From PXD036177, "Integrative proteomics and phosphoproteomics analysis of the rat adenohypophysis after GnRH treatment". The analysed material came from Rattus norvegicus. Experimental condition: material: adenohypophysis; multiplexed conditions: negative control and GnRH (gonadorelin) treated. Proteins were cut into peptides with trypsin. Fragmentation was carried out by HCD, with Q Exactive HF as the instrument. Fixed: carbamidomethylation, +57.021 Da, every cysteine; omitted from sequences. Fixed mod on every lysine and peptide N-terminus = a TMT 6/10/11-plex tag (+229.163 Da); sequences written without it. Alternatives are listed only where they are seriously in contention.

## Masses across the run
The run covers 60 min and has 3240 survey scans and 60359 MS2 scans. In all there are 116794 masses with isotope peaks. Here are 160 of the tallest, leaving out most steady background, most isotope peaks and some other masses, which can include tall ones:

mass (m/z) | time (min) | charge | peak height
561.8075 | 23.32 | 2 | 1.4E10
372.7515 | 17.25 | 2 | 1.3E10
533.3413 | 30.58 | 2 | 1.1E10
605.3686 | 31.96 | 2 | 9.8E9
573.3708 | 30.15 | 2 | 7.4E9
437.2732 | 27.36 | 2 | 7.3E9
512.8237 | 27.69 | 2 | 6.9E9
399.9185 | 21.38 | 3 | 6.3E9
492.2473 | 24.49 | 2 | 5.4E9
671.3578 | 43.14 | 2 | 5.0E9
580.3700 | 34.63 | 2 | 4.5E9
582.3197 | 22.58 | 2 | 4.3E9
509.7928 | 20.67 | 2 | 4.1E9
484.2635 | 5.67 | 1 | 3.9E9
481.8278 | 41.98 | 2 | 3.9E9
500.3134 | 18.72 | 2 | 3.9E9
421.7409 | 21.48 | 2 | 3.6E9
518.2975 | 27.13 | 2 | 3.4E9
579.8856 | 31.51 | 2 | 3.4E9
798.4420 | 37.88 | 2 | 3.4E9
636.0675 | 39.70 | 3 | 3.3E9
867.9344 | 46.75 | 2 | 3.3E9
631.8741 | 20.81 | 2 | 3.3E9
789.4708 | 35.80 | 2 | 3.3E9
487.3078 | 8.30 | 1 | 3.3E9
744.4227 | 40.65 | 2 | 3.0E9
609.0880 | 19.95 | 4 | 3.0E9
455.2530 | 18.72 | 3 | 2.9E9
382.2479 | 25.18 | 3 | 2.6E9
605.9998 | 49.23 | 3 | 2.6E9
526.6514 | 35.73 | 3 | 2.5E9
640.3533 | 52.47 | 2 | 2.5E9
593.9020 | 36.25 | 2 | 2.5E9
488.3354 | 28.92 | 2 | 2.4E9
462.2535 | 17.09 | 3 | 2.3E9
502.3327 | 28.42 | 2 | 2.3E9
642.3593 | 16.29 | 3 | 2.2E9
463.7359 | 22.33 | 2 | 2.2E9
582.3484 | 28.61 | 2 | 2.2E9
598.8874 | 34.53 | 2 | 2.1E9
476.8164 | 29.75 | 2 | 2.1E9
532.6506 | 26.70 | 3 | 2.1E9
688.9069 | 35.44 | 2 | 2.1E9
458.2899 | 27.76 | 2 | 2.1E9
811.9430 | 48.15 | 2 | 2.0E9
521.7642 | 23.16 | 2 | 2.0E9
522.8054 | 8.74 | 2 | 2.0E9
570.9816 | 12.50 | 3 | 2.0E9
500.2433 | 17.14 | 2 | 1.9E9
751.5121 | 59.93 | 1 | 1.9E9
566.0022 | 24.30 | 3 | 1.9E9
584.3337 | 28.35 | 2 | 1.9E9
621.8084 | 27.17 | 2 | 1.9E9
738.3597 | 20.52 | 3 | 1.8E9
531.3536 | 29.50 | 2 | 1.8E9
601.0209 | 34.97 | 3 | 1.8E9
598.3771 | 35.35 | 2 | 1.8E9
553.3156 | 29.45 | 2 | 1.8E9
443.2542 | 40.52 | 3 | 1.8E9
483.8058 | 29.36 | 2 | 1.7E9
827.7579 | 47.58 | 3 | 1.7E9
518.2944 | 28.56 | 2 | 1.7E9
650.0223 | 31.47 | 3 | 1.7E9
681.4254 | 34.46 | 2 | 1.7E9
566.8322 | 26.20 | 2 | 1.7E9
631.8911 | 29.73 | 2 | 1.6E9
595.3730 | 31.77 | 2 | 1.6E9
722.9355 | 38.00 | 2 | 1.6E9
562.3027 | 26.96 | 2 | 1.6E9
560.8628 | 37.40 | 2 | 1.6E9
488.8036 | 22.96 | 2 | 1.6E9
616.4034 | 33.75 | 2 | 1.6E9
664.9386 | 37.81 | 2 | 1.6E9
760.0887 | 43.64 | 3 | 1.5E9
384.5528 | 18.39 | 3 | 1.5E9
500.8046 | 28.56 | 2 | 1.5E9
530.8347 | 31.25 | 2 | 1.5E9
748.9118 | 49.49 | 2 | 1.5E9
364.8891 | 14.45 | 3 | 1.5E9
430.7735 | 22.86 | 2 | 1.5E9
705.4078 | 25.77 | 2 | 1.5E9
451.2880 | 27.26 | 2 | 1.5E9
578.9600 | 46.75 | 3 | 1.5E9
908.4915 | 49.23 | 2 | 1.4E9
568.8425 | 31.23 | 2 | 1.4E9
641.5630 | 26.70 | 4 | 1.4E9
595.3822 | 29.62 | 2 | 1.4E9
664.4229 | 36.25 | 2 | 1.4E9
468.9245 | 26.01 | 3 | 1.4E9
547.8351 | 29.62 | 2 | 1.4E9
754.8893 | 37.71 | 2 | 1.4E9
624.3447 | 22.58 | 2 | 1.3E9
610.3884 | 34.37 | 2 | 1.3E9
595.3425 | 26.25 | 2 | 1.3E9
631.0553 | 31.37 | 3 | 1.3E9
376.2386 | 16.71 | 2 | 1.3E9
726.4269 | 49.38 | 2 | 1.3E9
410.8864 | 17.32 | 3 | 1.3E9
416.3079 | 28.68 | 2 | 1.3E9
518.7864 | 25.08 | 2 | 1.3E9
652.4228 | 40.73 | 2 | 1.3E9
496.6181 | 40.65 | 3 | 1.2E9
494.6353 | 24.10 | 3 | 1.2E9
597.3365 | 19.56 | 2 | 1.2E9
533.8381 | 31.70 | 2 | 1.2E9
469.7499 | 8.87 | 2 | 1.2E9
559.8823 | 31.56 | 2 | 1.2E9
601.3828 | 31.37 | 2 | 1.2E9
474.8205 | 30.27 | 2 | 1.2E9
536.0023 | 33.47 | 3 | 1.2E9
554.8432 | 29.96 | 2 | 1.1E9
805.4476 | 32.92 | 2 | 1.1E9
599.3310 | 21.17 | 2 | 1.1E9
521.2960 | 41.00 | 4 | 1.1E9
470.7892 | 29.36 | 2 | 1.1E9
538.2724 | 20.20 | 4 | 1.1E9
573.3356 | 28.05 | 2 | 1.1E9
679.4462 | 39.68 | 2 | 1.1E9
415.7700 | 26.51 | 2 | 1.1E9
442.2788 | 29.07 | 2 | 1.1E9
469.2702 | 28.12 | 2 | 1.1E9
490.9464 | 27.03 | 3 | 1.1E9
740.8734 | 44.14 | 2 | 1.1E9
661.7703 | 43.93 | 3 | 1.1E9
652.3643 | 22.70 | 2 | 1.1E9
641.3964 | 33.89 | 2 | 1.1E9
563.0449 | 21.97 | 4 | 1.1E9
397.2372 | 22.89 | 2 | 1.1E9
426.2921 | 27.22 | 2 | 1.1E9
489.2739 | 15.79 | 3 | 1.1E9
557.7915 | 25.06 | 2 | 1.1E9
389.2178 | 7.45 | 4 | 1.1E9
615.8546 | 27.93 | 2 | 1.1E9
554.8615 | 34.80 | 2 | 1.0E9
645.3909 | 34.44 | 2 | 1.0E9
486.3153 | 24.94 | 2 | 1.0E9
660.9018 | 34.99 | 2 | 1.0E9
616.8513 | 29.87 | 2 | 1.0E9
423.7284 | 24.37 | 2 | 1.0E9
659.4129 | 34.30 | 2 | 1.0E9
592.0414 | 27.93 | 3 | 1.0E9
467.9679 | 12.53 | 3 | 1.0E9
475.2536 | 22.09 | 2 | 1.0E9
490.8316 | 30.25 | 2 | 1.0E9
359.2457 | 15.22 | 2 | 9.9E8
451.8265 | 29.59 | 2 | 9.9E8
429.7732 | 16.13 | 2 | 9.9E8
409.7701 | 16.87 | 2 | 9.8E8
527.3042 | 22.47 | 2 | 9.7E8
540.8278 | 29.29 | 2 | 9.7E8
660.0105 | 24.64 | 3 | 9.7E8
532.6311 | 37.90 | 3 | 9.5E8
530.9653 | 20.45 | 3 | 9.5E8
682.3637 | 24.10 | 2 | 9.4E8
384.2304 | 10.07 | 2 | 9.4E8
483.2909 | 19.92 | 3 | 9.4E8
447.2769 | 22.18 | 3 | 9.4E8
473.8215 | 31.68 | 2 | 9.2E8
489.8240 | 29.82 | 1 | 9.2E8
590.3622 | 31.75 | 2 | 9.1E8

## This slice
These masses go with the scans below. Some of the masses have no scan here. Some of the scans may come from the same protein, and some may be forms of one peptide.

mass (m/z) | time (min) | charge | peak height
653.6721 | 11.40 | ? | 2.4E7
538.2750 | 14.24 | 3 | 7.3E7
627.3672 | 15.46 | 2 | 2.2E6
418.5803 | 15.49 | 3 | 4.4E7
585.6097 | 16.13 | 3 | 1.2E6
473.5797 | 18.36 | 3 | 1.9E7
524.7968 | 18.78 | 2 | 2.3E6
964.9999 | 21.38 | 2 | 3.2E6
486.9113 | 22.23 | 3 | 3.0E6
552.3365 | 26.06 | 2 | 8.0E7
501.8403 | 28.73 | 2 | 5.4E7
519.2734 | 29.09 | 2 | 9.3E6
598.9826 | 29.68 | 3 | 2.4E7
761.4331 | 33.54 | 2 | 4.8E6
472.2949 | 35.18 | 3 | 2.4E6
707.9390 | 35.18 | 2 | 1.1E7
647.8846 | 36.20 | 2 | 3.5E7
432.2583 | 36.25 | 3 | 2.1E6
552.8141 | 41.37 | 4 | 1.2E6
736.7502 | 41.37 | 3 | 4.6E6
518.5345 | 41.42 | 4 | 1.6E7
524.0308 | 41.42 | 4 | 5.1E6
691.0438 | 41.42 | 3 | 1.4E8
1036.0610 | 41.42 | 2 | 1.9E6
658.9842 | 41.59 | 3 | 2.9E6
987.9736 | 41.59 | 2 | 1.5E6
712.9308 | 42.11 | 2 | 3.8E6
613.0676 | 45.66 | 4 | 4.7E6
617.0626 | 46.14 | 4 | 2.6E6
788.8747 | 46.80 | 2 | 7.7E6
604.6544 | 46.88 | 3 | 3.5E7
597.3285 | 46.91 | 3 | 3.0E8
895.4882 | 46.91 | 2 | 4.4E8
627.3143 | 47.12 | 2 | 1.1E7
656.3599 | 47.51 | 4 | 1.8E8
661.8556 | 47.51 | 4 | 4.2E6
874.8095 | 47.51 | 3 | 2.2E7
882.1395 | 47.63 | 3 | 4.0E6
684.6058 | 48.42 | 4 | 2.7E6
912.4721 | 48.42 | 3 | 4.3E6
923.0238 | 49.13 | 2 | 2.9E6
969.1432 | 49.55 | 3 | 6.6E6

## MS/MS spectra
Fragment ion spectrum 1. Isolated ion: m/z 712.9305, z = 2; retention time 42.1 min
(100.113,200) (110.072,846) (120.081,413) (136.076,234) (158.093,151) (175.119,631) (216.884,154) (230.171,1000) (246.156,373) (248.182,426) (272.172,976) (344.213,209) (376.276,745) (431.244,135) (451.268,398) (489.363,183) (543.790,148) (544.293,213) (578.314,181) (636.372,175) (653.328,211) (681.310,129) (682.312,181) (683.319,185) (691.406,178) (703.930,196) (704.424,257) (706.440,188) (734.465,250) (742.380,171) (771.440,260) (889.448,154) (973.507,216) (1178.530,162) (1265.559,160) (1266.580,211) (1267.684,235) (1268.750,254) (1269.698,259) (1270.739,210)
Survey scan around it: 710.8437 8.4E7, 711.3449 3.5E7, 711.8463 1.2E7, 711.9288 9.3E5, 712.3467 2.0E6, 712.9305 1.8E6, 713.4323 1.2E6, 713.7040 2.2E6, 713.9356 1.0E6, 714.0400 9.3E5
Peaks accounted for:
376.276	y1
489.363	y2
734.465	y5
344.213	b1
431.244	b2
578.314	b3
691.406	b4
703.930	precursor-H2O^2
704.424	precursor-NH3^2
120.081	Imm-F
230.171	whole tag
Plausible peptides:
  NSFISSALK 0.99
From: Membrane-bound transcription factor site-1 protease (Mbtps1, Q9WTZ3)

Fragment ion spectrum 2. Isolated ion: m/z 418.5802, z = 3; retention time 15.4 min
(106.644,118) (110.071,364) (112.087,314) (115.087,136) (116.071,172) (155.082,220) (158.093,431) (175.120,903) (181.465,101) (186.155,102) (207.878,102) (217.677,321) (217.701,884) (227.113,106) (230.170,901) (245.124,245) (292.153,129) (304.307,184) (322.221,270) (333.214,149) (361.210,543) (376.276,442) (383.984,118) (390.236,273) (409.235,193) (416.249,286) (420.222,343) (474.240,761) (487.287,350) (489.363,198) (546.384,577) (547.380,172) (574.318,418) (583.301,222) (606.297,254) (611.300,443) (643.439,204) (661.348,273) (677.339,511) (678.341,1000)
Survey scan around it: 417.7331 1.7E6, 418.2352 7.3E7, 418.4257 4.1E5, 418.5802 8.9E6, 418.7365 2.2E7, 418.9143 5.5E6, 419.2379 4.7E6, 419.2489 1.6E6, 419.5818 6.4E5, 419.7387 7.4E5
Peaks accounted for:
376.276	y1
489.363	y2
546.384	y3
643.439	y4
322.221	y4^2
474.240	b2
611.300	b3
583.301	a3
110.071	Imm-H
230.170	whole tag
Plausible peptides:
  EDHPGIK 0.99
From: Glutathione S-transferase omega-1 (Gsto1, Q9Z339)

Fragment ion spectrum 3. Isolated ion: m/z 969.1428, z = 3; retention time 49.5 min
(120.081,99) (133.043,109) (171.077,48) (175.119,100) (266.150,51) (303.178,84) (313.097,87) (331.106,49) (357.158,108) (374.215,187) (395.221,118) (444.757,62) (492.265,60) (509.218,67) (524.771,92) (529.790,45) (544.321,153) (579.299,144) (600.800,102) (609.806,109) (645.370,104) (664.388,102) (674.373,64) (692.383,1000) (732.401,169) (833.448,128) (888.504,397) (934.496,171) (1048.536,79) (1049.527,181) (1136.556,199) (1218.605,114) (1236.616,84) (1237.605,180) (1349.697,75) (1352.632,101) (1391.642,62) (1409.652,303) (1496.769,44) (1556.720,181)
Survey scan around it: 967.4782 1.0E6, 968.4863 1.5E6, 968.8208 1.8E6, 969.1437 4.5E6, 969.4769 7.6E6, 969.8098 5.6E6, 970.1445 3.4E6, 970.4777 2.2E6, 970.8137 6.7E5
Peaks accounted for:
175.119	y1
303.178	y2
374.215	y3
544.321	y5
645.370	y6
732.401	y7
833.448	y8
934.496	y9
1049.527	y10
1136.556	y11
1237.605	y12
1352.632	y13
1409.652	y14
1556.720	y15
492.265	b2
579.299	b3
692.383	b4
888.504	b6
1048.536	b7
1236.616	b9
1349.697	b10
1496.769	b11
1391.642	y14-H2O
674.373	b4-H2O
1218.605	b9-H2O
664.388	a4
357.158	internal-PVC
120.081	Imm-F
133.043	Imm-C(cam)
Plausible peptides:
  FDSIPVCTSLFGDTSDTTSTGLAQR 0.99
From: Psmg4 protein (Psmg4, B2RZB8)

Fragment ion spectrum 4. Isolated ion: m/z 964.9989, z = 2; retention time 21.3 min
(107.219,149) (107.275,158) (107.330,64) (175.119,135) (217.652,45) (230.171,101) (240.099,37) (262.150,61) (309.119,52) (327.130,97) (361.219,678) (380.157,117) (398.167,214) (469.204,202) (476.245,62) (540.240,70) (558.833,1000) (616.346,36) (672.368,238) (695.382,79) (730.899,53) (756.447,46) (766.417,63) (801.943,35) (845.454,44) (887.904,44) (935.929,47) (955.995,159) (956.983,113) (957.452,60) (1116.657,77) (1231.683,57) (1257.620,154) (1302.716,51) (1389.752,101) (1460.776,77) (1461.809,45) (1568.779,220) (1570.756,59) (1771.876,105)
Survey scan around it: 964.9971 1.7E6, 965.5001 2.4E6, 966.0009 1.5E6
Peaks accounted for:
175.119	y1
262.150	y2
361.219	y3
476.245	y4
616.346	b4
1302.716	b10
1568.779	b12
955.995	precursor-H2O^2
230.171	whole tag
Plausible peptides:
  TIDGSQTRTIEDVSR, carrying a sodium ion in place of a proton (+21.982 Da) at an undetermined site 0.40
From: E3 ubiquitin-protein ligase UHRF (Uhrf2, A0ABK0LZ93), if the peptide is right

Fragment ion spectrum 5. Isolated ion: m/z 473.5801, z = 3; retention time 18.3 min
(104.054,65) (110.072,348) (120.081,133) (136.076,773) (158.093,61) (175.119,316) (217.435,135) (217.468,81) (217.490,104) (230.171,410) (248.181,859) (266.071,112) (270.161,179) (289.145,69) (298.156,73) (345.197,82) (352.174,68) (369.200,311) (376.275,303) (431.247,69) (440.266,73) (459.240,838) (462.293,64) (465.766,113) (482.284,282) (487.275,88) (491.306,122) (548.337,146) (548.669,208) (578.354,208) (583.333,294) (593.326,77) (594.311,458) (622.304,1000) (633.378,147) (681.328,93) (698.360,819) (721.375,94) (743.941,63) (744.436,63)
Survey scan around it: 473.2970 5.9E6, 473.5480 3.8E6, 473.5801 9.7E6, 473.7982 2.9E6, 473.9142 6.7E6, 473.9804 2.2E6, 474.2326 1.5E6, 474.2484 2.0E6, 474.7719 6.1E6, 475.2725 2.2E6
Peaks accounted for:
175.119	y1
369.200	y3
482.284	y4
583.333	y5
698.360	y6
345.197	b1
459.240	b2
622.304	b3
721.375	b4
158.093	y1-NH3
352.174	y3-NH3
681.328	y6-NH3
431.247	a2
594.311	a3
110.072	Imm-H
136.076	Imm-Y
230.171	whole tag
Plausible peptides:
  DNYVN[+0.9840]TIGHR 0.99
From: Enoyl-CoA delta isomerase 1, mitochondrial (Eci1, P23965)

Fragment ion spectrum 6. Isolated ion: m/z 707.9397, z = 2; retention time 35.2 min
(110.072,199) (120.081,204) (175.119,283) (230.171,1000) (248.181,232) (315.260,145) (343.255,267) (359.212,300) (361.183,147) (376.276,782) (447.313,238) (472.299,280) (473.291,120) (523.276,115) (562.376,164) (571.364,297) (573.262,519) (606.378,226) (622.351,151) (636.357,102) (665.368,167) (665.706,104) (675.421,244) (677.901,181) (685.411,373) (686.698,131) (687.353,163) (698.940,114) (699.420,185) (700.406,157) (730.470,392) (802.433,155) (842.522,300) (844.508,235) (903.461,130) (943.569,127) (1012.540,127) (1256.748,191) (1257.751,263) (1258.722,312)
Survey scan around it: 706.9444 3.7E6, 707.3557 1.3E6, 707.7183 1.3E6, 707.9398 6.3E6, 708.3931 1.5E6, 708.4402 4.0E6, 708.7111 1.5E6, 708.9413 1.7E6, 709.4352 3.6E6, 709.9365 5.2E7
Peaks accounted for:
376.276	y1
562.376	y3
730.470	y5
844.508	y6
943.569	y7
359.212	b1
472.299	b2
571.364	b3
685.411	b4
699.420	precursor-NH3^2
230.171	whole tag
Plausible peptides:
  ELVNPASVK 0.99
From: Membrane-bound transcription factor site-1 protease (Mbtps1, Q9WTZ3)

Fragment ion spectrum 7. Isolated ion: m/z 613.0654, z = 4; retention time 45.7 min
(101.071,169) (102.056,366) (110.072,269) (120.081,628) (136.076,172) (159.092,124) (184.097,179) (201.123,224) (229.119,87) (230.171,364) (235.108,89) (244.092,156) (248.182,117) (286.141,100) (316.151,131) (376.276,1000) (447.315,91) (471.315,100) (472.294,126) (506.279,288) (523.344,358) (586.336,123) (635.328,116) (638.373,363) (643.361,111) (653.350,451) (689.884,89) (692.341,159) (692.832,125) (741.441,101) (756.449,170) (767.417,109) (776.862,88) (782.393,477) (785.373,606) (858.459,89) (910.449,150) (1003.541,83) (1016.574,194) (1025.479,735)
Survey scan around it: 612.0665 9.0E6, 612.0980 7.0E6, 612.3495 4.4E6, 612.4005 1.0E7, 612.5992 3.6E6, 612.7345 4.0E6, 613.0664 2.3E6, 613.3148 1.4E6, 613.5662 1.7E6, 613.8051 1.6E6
Peaks accounted for:
376.276	y1
523.344	y2
638.373	y3
767.417	y4
472.294	b2
692.341	b9^2
785.373	b11^2
776.862	b11-NH3^2
201.123	internal-DI-CO
229.119	internal-DI
244.092	internal-QD
101.071	Imm-Q
102.056	Imm-E
110.072	Imm-H
120.081	Imm-F
159.092	Imm-W
230.171	whole tag
Plausible peptides:
  IEW[+15.9949]LESHQDADIEDFK 0.70
From: Endoplasmic reticulum chaperone BiP (Hspa5, P06761), if the peptide is right

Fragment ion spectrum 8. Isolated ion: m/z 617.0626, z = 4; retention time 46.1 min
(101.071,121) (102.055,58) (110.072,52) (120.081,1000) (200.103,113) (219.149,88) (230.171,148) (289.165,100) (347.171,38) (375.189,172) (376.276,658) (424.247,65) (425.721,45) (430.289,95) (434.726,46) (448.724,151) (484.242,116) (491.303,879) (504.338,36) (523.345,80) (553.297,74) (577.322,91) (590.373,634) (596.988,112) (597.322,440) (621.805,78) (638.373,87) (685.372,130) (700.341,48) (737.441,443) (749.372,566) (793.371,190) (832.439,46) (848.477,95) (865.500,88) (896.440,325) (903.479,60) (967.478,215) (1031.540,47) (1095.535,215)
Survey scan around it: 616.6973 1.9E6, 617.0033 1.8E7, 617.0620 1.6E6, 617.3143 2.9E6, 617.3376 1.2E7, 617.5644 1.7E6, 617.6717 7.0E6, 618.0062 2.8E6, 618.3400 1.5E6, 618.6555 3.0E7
Peaks accounted for:
376.276	y1
523.345	y2
638.373	y3
700.341	b9^2
793.371	b11^2
101.071	Imm-Q
102.055	Imm-E
110.072	Imm-H
120.081	Imm-F
230.171	whole tag
Plausible peptides:
  IEW[+31.9898]LESHQDADIEDFK 0.35
From: Endoplasmic reticulum chaperone BiP (Hspa5, P06761), if the peptide is right

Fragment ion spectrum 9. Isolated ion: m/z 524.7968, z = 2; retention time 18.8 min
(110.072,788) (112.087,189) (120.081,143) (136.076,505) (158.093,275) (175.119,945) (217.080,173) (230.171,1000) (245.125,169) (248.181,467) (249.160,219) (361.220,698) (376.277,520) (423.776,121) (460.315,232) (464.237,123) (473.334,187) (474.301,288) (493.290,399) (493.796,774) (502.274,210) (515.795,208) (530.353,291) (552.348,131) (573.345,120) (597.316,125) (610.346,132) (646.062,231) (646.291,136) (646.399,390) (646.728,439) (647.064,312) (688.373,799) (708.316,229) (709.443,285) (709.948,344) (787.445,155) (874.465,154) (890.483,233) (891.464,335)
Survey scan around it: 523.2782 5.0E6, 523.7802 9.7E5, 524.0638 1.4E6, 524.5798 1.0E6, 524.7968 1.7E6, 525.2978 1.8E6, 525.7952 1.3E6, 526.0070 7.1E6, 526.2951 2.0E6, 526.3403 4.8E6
Peaks accounted for:
175.119	y1
361.220	y3
573.345	b3
688.373	b4
787.445	b5
874.465	b6
158.093	y1-NH3
245.125	y2-NH3
515.795	precursor-H2O^2
112.087	Imm-R-NH3
230.171	whole tag
Plausible peptides:
  TIEDVSR 0.85
From: E3 ubiquitin-protein ligase UHRF (Uhrf2, A0ABK0LZ93)

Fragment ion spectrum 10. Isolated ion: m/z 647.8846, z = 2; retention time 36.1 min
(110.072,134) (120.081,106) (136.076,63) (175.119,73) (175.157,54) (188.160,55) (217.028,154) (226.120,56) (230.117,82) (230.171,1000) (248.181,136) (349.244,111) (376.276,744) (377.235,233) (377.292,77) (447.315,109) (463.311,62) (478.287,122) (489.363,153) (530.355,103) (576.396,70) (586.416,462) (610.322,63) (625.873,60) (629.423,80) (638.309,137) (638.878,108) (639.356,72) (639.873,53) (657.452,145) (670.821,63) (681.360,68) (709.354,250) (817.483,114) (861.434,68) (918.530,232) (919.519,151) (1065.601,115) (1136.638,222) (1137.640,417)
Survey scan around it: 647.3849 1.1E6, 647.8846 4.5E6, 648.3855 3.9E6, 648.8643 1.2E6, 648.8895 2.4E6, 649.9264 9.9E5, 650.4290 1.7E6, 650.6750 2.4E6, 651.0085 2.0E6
Peaks accounted for:
376.276	y1
489.363	y2
586.416	y3
657.452	y4
817.483	y5
918.530	y6
377.235	b1
478.287	b2
709.354	b4
349.244	a1
610.322	a3
681.360	a4
638.878	precursor-H2O^2
120.081	Imm-F
230.171	whole tag
Plausible peptides:
  FTCAPLK 0.99
From: Metaxin-1 (Mtx1, A0A0G2JU49)

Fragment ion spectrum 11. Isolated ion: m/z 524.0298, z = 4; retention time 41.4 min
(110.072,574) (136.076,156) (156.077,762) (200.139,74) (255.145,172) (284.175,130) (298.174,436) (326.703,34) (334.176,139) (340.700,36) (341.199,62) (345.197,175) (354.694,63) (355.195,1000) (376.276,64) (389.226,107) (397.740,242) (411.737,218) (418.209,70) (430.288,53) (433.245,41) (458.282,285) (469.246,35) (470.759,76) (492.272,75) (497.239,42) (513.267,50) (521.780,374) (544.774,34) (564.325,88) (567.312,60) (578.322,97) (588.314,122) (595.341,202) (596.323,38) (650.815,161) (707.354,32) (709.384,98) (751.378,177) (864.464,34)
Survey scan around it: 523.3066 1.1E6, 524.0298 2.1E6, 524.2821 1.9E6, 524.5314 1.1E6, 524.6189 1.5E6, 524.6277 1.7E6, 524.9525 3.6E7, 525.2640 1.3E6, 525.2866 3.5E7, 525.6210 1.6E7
Peaks accounted for: -
Plausible peptides: unassigned

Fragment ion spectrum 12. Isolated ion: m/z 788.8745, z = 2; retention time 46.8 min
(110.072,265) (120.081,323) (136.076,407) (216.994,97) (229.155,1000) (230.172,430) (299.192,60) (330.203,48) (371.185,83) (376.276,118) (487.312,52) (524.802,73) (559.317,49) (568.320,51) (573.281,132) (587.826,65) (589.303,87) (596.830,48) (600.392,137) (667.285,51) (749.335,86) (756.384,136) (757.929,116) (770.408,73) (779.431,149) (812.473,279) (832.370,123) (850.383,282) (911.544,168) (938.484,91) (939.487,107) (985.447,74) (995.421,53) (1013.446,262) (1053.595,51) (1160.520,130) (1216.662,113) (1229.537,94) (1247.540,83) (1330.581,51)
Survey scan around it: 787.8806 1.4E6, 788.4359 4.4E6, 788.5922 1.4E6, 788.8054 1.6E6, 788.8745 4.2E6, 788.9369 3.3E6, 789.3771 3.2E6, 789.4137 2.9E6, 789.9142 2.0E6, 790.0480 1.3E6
Peaks accounted for:
229.155	y2
330.203	y3
589.303	b3
749.335	b4
850.383	b5
1013.446	b6
1160.520	b7
1247.540	b8
832.370	b5-H2O
1229.537	b8-H2O
1330.581	b9-H2O
985.447	a6
120.081	Imm-F
136.076	Imm-Y
230.172	whole tag
Plausible peptides:
  ETECTYFSTPL 0.99
From: Malate dehydrogenase, mitochondrial (Mdh2, P04636)

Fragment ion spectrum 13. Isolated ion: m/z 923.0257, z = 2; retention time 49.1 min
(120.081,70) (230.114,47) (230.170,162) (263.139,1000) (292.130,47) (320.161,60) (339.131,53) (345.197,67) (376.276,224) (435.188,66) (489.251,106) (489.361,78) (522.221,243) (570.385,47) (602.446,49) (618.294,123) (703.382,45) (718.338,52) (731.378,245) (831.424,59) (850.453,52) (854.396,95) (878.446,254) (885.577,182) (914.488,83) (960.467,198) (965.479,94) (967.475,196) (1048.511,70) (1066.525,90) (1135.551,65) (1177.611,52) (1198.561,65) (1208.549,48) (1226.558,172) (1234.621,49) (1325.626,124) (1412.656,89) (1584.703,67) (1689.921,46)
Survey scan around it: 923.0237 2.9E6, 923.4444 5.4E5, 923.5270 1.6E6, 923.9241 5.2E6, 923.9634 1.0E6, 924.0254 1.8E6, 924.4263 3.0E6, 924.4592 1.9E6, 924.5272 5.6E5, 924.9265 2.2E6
Peaks accounted for:
376.276	y1
489.361	y2
602.446	y3
885.577	y5
345.197	b1
718.338	b4
831.424	b5
960.467	b6
230.170	whole tag
Plausible peptides:
  DVNCLEPWLIK 0.99
From: 3'-5' RNA helicase YTHDC2 (Ythdc2, A0A8I5ZKH1)

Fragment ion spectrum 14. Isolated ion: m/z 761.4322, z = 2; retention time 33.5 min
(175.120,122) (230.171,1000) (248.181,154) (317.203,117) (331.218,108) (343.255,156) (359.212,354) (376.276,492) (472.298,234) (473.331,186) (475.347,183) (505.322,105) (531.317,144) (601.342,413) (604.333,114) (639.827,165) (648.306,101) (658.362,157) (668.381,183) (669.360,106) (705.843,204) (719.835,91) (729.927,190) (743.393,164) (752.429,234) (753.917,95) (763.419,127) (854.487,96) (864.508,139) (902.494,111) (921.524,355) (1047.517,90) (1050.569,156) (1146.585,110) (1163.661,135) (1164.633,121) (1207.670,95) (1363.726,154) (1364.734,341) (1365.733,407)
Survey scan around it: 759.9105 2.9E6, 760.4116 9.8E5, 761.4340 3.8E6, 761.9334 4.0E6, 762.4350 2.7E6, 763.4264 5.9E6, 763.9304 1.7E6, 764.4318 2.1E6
Peaks accounted for:
376.276	y1
505.322	y2
668.381	y3
864.508	y5
921.524	y6
1050.569	y7
1163.661	y8
359.212	b1
472.298	b2
601.342	b3
658.362	b4
854.487	b6
1146.585	b8
331.218	a1
752.429	precursor-H2O^2
230.171	whole tag
Plausible peptides:
  ELEGPVYEK 0.99
From: SLIT-ROBO Rho GTPase activating protein 3 (Srgap3, A0A8I6GHT9)

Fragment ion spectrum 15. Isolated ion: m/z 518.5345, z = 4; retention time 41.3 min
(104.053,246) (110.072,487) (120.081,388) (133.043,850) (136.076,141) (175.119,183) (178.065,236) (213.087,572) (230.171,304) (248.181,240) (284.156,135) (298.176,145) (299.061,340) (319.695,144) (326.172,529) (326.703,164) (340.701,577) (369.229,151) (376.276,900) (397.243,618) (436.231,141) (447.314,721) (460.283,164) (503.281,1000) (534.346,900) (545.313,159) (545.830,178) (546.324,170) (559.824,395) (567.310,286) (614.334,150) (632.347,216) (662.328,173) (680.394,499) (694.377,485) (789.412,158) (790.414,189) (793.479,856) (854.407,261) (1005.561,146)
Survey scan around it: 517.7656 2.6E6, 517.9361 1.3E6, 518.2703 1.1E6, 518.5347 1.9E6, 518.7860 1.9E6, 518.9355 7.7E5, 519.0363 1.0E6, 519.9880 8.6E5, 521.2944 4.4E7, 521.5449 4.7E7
Peaks accounted for:
376.276	y1
447.314	y2
534.346	y3
694.377	y4
854.407	y5
567.310	b3
284.156	b3^2
680.394	b4
340.701	b4^2
793.479	b5
397.243	b5^2
1005.561	b7
503.281	b7^2
559.824	b8^2
213.087	internal-PD
326.172	internal-LPD
110.072	Imm-H
133.043	Imm-C(cam)
230.171	whole tag
Plausible peptides:
  AHEILPDLVCCSAK 0.99
From: T-complex protein 1 subunit theta (Cct8, D4ACB8)

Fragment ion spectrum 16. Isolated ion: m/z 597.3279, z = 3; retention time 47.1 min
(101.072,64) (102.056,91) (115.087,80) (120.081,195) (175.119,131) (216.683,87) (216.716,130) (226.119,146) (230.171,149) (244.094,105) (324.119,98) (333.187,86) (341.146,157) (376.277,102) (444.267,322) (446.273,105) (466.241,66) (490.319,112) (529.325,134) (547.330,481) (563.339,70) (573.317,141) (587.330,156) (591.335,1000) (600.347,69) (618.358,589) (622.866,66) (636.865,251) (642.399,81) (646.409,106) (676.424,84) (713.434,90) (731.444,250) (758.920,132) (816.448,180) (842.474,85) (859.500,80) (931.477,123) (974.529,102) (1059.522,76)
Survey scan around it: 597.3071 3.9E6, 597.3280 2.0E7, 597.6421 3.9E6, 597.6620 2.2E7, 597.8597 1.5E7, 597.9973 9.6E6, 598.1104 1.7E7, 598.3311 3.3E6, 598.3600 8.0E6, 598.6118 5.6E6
Peaks accounted for:
175.119	y1
333.187	y3
446.273	y4
618.358	y6
731.444	y7
859.500	y8
974.529	y9
444.267	b2
591.335	b3
816.448	b5
931.477	b6
1059.522	b7
600.347	y6-H2O
713.434	y7-H2O
842.474	y8-NH3
563.339	a3
226.119	internal-PQ
244.094	internal-QD
341.146	internal-PQD
101.072	Imm-Q
120.081	Imm-F
230.171	whole tag
Plausible peptides:
  VDFPQDQLATLTGR 0.99
From: Malate dehydrogenase, mitochondrial (Mdh2, P04636)

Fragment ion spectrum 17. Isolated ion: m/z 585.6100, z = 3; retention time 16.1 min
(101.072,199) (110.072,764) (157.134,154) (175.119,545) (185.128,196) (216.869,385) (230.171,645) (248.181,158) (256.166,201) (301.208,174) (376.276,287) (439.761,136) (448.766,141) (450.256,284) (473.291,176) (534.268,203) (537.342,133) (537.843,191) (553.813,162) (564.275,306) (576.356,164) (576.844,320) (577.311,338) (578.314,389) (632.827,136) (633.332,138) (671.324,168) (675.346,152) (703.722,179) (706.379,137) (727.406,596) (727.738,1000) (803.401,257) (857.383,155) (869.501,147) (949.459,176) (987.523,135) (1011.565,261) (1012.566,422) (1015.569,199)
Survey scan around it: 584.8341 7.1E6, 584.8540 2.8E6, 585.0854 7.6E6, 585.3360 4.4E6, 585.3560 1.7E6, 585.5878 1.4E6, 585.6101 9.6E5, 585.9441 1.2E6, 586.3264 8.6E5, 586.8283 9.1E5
Peaks accounted for:
175.119	y1
450.256	b2
578.314	b3
706.379	b4
949.459	b6
534.268	y4-CH4SO
671.324	y5-CH4SO
564.275	precursor-CH4SO^3
101.072	Imm-Q
110.072	Imm-H
230.171	whole tag
Plausible peptides:
  GYQQQDAHEFM[+15.9949]R 0.90
From: ubiquitinyl hydrolase 1 (Usp3, A0ABK0M1L0)

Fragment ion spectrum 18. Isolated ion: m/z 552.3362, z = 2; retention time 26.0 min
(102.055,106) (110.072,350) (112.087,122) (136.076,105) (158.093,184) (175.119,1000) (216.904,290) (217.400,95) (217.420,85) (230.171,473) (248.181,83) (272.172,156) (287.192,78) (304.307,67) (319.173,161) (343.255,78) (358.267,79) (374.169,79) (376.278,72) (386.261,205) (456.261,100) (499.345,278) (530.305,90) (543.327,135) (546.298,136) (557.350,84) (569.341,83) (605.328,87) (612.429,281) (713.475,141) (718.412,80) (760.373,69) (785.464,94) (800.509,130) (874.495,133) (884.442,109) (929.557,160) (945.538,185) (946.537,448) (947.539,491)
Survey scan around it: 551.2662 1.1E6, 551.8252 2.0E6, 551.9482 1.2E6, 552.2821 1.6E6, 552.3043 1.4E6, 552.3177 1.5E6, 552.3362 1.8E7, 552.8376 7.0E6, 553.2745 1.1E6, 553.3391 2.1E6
Peaks accounted for:
175.119	y1
605.328	y5
718.412	y6
287.192	b1
386.261	b2
499.345	b3
612.429	b4
713.475	b5
800.509	b6
929.557	b7
158.093	y1-NH3
374.169	y3-NH3
358.267	a2
543.327	precursor-H2O^2
102.055	Imm-E
112.087	Imm-R-NH3
230.171	whole tag
Plausible peptides:
  GVILTSER 0.99
From: Enoyl-CoA delta isomerase 1, mitochondrial (Eci1, P23965)

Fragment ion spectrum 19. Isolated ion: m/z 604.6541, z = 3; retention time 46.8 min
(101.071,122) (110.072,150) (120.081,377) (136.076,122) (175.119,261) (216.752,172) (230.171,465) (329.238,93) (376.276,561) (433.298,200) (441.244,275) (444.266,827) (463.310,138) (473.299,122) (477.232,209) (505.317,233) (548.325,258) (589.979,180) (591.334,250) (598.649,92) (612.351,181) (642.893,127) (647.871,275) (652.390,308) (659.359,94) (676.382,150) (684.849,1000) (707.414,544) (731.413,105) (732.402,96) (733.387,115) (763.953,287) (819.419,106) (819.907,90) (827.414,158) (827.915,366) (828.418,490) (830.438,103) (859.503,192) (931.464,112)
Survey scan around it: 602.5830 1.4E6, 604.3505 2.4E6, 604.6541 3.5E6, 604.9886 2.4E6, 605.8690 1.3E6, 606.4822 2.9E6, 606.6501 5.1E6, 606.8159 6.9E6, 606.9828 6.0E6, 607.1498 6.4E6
Peaks accounted for:
175.119	y1
859.503	y8
684.849	y12^2
329.238	b1
444.266	b2
591.334	b3
598.649	precursor-H2O^3
101.071	Imm-Q
120.081	Imm-F
230.171	whole tag
Plausible peptides:
  VDFPQDQLATLTGR with a sodium ion in place of a proton (+21.982 Da); the site is not settled 0.40
From: Malate dehydrogenase, mitochondrial (Mdh2, P04636), if the peptide is right

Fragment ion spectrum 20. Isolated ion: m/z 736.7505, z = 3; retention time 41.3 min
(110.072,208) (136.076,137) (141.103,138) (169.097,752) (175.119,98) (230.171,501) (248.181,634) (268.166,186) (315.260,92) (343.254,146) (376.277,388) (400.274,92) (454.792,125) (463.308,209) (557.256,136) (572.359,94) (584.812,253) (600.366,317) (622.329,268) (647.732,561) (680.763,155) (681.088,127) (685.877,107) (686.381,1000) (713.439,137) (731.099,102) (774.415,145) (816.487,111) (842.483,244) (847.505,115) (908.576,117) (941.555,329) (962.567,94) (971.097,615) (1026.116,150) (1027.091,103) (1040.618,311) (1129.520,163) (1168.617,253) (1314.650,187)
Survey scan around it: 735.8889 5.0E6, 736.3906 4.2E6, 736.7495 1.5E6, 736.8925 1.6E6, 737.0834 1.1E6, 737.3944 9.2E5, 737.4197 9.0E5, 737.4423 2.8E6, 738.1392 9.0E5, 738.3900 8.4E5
Peaks accounted for:
376.277	y1
463.308	y2
600.366	y3
1168.617	y8
584.812	y8^2
713.439	b5
842.483	b6
941.555	b7
1040.618	b8
110.072	Imm-H
230.171	whole tag
Plausible peptides:
  VGLVDEVVPEDQVHSK 0.90
From: Enoyl-CoA delta isomerase 1, mitochondrial (Eci1, P23965)

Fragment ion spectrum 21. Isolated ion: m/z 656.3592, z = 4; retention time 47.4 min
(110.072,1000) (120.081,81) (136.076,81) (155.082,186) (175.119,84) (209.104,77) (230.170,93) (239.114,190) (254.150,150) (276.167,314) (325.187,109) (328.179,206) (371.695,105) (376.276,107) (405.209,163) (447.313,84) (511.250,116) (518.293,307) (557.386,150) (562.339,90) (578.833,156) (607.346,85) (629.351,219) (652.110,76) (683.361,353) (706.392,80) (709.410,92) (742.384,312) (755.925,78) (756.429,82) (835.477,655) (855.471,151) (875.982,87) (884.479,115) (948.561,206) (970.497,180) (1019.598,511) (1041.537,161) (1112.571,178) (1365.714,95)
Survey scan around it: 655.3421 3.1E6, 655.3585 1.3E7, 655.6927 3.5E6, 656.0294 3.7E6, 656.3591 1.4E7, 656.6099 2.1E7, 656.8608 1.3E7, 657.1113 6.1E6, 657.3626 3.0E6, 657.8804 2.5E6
Peaks accounted for:
175.119	y1
276.167	y2
405.209	y3
518.293	y4
328.179	y5^2
742.384	y6
371.695	y6^2
855.471	y7
970.497	y8
1041.537	y9
1112.571	y10
1365.714	y13
683.361	y13^2
557.386	b3
835.477	b5
948.561	b6
1019.598	b7
578.833	b8^2
629.351	b9^2
706.392	b11^2
755.925	b12^2
884.479	b15^2
155.082	internal-PG
209.104	internal-AH
239.114	internal-HT
254.150	internal-PGV
325.187	internal-PGVA
511.250	internal-PGVAAD
110.072	Imm-H
136.076	Imm-Y
230.170	whole tag
756.429	b12^2+i
Plausible peptides:
  LTLYDIAHTPGVAADLSHIETR 0.99
From: Malate dehydrogenase, mitochondrial (Mdh2, P04636)

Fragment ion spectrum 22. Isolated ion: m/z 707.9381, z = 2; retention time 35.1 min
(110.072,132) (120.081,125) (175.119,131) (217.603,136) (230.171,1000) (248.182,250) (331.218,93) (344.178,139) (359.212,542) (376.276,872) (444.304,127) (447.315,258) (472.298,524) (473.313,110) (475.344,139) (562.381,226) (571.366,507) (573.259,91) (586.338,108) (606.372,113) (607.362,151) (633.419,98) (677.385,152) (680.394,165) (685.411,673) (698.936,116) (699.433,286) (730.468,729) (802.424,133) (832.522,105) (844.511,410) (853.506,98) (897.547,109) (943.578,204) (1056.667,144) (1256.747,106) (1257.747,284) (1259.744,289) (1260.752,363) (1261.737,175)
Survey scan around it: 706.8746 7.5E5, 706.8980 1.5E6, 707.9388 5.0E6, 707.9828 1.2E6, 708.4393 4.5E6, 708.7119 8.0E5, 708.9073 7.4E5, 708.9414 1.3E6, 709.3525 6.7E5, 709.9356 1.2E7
The same precursor as scan 6 and at about the same time. Shared peaks include scan 6's b2, b3, b4, y1, y3, y5, y6 and y7.
Peaks accounted for:
376.276	y1
475.344	y2
562.381	y3
633.419	y4
730.468	y5
844.511	y6
943.578	y7
1056.667	y8
359.212	b1
472.298	b2
571.366	b3
685.411	b4
853.506	b6
331.218	a1
444.304	a2
698.936	precursor-H2O^2
699.433	precursor-NH3^2
230.171	whole tag
Plausible peptides:
  ELVNPASVK 0.99
From: Membrane-bound transcription factor site-1 protease (Mbtps1, Q9WTZ3)

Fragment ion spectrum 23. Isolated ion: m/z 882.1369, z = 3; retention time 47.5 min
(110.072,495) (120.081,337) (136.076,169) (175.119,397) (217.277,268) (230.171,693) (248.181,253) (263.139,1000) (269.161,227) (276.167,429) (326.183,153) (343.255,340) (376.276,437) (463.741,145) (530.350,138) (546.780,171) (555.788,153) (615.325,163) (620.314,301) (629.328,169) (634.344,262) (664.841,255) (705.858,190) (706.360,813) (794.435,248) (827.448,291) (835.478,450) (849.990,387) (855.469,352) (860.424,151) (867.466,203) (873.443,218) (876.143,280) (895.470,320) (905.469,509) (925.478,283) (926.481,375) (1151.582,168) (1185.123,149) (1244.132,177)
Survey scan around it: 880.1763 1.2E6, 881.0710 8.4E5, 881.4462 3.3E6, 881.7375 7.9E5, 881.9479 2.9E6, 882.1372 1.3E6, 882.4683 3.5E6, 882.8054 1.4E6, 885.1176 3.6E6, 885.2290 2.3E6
Peaks accounted for: -
Plausible peptides: no reliable match

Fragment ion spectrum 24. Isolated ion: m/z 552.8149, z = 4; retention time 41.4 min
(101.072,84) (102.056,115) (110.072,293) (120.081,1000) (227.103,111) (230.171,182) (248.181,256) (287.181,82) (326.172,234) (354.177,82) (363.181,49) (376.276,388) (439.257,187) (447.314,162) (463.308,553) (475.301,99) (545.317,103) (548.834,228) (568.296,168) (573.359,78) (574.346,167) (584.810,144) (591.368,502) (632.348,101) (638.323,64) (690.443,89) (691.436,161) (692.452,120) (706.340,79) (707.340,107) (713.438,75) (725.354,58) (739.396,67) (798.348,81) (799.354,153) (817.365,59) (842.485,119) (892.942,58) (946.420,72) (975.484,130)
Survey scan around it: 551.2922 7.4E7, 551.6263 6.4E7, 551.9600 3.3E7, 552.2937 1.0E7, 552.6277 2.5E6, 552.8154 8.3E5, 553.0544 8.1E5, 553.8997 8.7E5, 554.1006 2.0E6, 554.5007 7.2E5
The same neutral mass as scan 20, at another charge and at about the same time. The peaks in common include that scan's b5, b6, y1, y2 and y8^2.
Peaks accounted for:
376.276	y1
463.308	y2
584.810	y8^2
713.438	b5
842.485	b6
739.396	y11-H2O^2
326.172	internal-VPE
101.072	Imm-Q
102.056	Imm-E
110.072	Imm-H
230.171	whole tag
Plausible peptides:
  VGLVDEVVPEDQVHSK 0.90
From: Enoyl-CoA delta isomerase 1, mitochondrial (Eci1, P23965)

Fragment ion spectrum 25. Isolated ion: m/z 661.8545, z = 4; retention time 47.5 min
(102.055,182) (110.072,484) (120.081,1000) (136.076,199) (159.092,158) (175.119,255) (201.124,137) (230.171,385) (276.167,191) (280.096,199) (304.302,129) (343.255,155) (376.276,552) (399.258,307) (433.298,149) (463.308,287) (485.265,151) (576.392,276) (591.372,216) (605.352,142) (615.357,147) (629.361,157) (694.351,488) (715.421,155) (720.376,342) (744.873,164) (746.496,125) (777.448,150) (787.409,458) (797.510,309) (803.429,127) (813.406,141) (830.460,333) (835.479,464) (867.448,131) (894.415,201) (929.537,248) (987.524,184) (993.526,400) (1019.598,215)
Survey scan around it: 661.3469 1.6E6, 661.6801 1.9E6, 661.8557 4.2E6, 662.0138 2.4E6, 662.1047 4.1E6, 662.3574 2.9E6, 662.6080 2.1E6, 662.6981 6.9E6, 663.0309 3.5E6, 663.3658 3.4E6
Peaks accounted for:
175.119	y1
276.167	y2
694.351	y13^2
744.873	y14^2
813.406	y15^2
343.255	b1
835.479	b5
1019.598	b7
629.361	b9^2
102.055	Imm-E
110.072	Imm-H
136.076	Imm-Y
230.171	whole tag
Plausible peptides:
  LTLYDIAHTPGVAADLSHIETR with a sodium ion in place of a proton (+21.982 Da) (unlocalised) 0.40
From: Malate dehydrogenase, mitochondrial (Mdh2, P04636), if the peptide is right

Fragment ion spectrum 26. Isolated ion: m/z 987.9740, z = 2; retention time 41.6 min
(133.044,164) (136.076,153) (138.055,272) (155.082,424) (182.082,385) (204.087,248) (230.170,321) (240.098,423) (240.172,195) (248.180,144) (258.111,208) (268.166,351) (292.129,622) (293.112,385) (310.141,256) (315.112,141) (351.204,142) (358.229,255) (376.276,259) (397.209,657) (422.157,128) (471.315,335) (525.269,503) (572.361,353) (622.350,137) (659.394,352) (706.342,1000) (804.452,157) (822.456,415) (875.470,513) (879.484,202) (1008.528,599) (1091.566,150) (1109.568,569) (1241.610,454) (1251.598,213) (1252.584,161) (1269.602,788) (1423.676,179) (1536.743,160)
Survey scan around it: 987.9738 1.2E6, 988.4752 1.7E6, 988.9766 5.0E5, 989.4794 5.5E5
Peaks accounted for:
182.082	y1
310.141	y2
706.342	y6
358.229	b1
471.315	b2
572.361	b3
659.394	b4
822.456	b5
879.484	b6
1008.528	b7
1109.568	b8
1269.602	b9
1423.676	b11
292.129	y2-H2O
293.112	y2-NH3
422.157	y3-NH3
804.452	b5-H2O
1091.566	b8-H2O
1251.598	b9-H2O
1252.584	b9-NH3
1241.610	a9
155.082	internal-PG
240.098	internal-EQ-H2O
258.111	internal-EQ
268.166	internal-PGL
315.112	internal-CPG
397.209	internal-PGLE
525.269	internal-PGLEQ
133.044	Imm-C(cam)
136.076	Imm-Y
230.170	whole tag
Plausible peptides:
  QITSYGETCPGLEQY 0.99
From: T-complex protein 1 subunit theta (Cct8, D4ACB8)

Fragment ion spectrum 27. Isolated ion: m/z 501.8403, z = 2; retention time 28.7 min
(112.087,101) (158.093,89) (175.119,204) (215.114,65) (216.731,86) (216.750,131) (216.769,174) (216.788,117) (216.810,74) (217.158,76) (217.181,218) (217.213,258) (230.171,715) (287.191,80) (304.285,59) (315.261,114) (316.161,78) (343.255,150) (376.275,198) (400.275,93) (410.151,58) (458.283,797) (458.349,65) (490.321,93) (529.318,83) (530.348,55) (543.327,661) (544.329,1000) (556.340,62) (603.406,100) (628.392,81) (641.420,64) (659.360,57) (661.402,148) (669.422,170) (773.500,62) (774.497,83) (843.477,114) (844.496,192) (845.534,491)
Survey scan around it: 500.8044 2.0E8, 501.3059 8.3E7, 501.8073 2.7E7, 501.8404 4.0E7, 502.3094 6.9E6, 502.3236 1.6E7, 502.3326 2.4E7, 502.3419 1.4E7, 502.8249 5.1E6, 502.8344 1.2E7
Peaks accounted for: -
Plausible peptides: unassigned

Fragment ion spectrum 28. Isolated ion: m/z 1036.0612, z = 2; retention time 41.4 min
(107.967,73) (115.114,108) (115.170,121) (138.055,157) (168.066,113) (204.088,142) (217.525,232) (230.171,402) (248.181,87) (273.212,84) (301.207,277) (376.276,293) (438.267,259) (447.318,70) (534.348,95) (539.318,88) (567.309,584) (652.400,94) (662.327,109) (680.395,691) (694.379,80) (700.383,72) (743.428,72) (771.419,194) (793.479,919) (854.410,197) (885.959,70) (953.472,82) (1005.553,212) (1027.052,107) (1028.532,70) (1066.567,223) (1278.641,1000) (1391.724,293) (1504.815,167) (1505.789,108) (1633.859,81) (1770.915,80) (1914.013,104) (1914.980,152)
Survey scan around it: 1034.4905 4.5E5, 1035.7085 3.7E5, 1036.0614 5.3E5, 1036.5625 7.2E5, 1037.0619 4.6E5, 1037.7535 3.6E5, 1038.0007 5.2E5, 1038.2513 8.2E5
Same neutral mass as scan 15, in a different charge state and at about the same time. Shared peaks include scan 15's b4, b5, b7, y1, y2, y3, y4 and y5.
Peaks accounted for:
376.276	y1
447.318	y2
534.348	y3
694.379	y4
854.410	y5
953.472	y6
1066.567	y7
1278.641	y9
1391.724	y10
1504.815	y11
1633.859	y12
1770.915	y13
885.959	y13^2
301.207	b1
438.267	b2
567.309	b3
680.395	b4
793.479	b5
1005.553	b7
273.212	a1
539.318	a3
652.400	a4
1027.052	precursor-H2O^2
230.171	whole tag
Plausible peptides:
  AHEILPDLVCCSAK 0.99
From: T-complex protein 1 subunit theta (Cct8, D4ACB8)

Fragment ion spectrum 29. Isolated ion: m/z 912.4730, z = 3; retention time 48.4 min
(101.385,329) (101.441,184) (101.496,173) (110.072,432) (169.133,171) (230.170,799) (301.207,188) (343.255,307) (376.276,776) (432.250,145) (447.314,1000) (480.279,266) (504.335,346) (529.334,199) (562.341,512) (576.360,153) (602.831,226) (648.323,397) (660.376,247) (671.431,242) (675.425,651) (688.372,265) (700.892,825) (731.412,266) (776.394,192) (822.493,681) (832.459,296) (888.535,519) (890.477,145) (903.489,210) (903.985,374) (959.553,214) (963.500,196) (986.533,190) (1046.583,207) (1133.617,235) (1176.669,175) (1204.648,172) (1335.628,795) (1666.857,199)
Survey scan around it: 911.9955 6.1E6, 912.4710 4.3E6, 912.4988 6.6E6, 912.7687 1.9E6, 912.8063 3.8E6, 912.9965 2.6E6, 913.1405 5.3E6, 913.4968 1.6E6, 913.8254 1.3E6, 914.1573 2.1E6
Peaks accounted for:
376.276	y1
447.314	y2
562.341	y3
675.425	y4
822.493	y5
959.553	y6
480.279	y6^2
1046.583	y7
1133.617	y8
1204.648	y9
602.831	y9^2
700.892	y11^2
343.255	b1
529.334	b2
660.376	b3
731.412	b4
832.459	b5
963.500	b6
1335.628	b9
110.072	Imm-H
230.170	whole tag
Plausible peptides:
  LWMATMQEDPVASSHFIDAK 0.99
From: Glutathione S-transferase omega-1 (Gsto1, Q9Z339)

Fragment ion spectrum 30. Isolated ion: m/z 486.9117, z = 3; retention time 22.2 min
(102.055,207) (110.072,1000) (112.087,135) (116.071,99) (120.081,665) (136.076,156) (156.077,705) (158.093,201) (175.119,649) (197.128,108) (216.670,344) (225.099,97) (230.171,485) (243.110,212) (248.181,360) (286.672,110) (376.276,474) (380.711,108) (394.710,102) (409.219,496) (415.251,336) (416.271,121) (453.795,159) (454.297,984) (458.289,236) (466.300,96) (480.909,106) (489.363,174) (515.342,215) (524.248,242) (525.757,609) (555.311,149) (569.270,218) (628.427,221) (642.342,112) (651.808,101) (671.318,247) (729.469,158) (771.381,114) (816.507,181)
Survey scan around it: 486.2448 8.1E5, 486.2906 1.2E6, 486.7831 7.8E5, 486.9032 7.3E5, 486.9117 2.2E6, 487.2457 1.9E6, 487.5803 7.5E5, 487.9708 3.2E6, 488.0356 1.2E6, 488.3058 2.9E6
Peaks accounted for:
175.119	y1
409.219	y3
524.248	y4
671.318	y5
286.672	b3^2
394.710	b5^2
525.757	b7^2
569.270	b8^2
158.093	y1-NH3
555.311	b3-NH3
642.342	b4-NH3
771.381	b5-NH3
480.909	precursor-H2O^3
102.055	Imm-E
112.087	Imm-R-NH3
120.081	Imm-F
230.171	whole tag
Plausible peptides:
  RGESEFDSFR 0.99
From: 3'-5' RNA helicase YTHDC2 (Ythdc2, A0A8I5ZKH1)

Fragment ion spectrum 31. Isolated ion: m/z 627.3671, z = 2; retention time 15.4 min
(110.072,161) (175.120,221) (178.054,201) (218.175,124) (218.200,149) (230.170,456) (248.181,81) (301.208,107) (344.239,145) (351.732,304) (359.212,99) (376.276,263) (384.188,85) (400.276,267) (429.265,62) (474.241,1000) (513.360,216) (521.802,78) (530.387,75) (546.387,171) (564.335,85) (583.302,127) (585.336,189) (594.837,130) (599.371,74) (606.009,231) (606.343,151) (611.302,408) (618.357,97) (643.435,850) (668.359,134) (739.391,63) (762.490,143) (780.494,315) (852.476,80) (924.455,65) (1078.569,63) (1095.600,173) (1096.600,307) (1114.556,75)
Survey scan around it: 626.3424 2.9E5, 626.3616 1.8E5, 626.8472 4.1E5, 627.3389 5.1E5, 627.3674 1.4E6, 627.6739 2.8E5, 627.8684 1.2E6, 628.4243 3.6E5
Same neutral mass as scan 2, in a different charge state and at about the same time. Recurring here: that scan's b2, b3, y1, y3 and y4.
Peaks accounted for:
376.276	y1
546.387	y3
643.435	y4
780.494	y5
359.212	b1
474.241	b2
611.302	b3
583.302	a3
618.357	precursor-H2O^2
110.072	Imm-H
230.170	whole tag
Plausible peptides:
  EDHPGIK 0.98
From: Glutathione S-transferase omega-1 (Gsto1, Q9Z339)

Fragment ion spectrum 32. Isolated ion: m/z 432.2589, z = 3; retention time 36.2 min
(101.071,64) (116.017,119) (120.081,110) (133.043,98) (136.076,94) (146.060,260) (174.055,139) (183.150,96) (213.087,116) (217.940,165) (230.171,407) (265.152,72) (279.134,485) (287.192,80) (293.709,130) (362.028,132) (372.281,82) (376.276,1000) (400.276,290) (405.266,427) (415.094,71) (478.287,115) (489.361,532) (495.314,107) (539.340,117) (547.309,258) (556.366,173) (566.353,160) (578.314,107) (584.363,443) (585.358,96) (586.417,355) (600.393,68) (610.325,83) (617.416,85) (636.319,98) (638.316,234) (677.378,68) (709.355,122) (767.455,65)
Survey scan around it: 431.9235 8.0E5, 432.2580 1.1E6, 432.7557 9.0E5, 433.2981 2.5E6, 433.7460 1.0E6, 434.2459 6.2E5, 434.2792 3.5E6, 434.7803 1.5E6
The same neutral mass as scan 10, in a different charge state and at about the same time. Recurring here: scan 10's b2, b4, y1, y2 and y3.
Peaks accounted for:
376.276	y1
489.361	y2
586.417	y3
293.709	y3^2
478.287	b2
638.316	b3
709.355	b4
610.325	a3
120.081	Imm-F
133.043	Imm-C(cam)
230.171	whole tag
Plausible peptides:
  FTCAPLK 0.99
From: Metaxin-1 (Mtx1, A0A0G2JU49)

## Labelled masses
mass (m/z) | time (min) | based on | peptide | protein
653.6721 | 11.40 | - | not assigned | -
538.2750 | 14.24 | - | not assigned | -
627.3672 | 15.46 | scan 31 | EDHPGIK | Gsto1
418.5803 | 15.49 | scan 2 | EDHPGIK | Gsto1
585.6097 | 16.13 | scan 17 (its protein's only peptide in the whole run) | GYQQQDAHEFM[+15.9949]R | Usp3 (rests on one peptide)
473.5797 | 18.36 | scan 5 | DNYVN[+0.9840]TIGHR | Eci1
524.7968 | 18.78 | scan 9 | TIEDVSR | Uhrf2
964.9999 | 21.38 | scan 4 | TIDGSQTRTIEDVSR + a sodium ion in place of a proton (+21.982 Da) (site open) (only a guess) | Uhrf2, if the peptide is right
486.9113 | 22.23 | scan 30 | RGESEFDSFR | Ythdc2
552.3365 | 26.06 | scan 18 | GVILTSER | Eci1
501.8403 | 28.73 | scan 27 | not assigned | -
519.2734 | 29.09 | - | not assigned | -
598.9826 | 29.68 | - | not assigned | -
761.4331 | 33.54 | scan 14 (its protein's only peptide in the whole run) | ELEGPVYEK | Srgap3 (rests on one peptide)
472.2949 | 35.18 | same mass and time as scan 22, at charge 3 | ELVNPASVK | Mbtps1
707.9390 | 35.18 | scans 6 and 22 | ELVNPASVK | Mbtps1
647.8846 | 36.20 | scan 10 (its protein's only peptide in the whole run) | FTCAPLK | Mtx1 (rests on one peptide)
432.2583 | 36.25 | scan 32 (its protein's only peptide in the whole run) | FTCAPLK | Mtx1 (rests on one peptide)
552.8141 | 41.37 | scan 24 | VGLVDEVVPEDQVHSK | Eci1
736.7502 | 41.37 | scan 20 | VGLVDEVVPEDQVHSK | Eci1
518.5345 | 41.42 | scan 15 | AHEILPDLVCCSAK | Cct8
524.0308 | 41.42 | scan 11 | not assigned | -
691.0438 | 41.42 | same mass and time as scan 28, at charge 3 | AHEILPDLVCCSAK | Cct8
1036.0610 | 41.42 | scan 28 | AHEILPDLVCCSAK | Cct8
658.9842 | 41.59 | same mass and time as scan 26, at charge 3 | QITSYGETCPGLEQY | Cct8
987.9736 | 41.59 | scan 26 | QITSYGETCPGLEQY | Cct8
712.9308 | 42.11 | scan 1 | NSFISSALK | Mbtps1
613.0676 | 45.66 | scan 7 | IEW[+15.9949]LESHQDADIEDFK (uncertain) | Hspa5, if the peptide is right
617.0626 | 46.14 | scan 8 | IEW[+31.9898]LESHQDADIEDFK (only a guess) | Hspa5, if the peptide is right
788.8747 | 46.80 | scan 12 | ETECTYFSTPL | Mdh2
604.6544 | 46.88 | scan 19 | VDFPQDQLATLTGR plus a sodium ion in place of a proton (+21.982 Da), site not determined (only a guess) | Mdh2, if the peptide is right
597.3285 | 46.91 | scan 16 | VDFPQDQLATLTGR | Mdh2
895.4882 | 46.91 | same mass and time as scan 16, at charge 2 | VDFPQDQLATLTGR | Mdh2
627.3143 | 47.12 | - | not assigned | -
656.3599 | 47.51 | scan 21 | LTLYDIAHTPGVAADLSHIETR | Mdh2
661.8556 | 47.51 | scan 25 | LTLYDIAHTPGVAADLSHIETR with a sodium ion in place of a proton (+21.982 Da); the site is not settled (only a guess) | Mdh2, if the peptide is right
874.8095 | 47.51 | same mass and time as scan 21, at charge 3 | LTLYDIAHTPGVAADLSHIETR | Mdh2
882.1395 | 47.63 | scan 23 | not assigned | -
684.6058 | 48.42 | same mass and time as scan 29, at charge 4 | LWMATMQEDPVASSHFIDAK | Gsto1
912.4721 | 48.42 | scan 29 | LWMATMQEDPVASSHFIDAK | Gsto1
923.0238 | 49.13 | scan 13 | DVNCLEPWLIK | Ythdc2
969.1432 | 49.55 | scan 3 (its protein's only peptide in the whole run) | FDSIPVCTSLFGDTSDTTSTGLAQR | Psmg4 (rests on one peptide)

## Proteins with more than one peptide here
- Scans 1, 6 and 22: 2 peptides of Membrane-bound transcription factor site-1 protease (Mbtps1, Q9WTZ3). These scans cover residues 70-78 and 435-443 of its 1052 residues.
- Scans 2, 29 and 31: 2 peptides of Glutathione S-transferase omega-1 (Gsto1, Q9Z339). These scans cover residues 137-143 and 201-220 of its 241 residues.
- Scans 5, 18, 20 and 24: 3 peptides of Enoyl-CoA delta isomerase 1, mitochondrial (Eci1, P23965). These scans cover residues 80-87, 178-187 and 207-222 of its 289 residues.
- Scans 12, 16 and 21: 3 peptides of Malate dehydrogenase, mitochondrial (Mdh2, P04636). These scans cover residues 53-74, 216-229 and 282-292 of its 338 residues. Scans 19 and 25 may belong here too.
- Scans 13 and 30: 2 peptides of 3'-5' RNA helicase YTHDC2 (Ythdc2, A0A8I5ZKH1). These scans cover residues 185-194 and 461-471 of its 1434 residues.
- Scans 15, 26 and 28: 2 peptides of T-complex protein 1 subunit theta (Cct8, D4ACB8). These scans cover residues 139-152 and 422-436 of its 548 residues.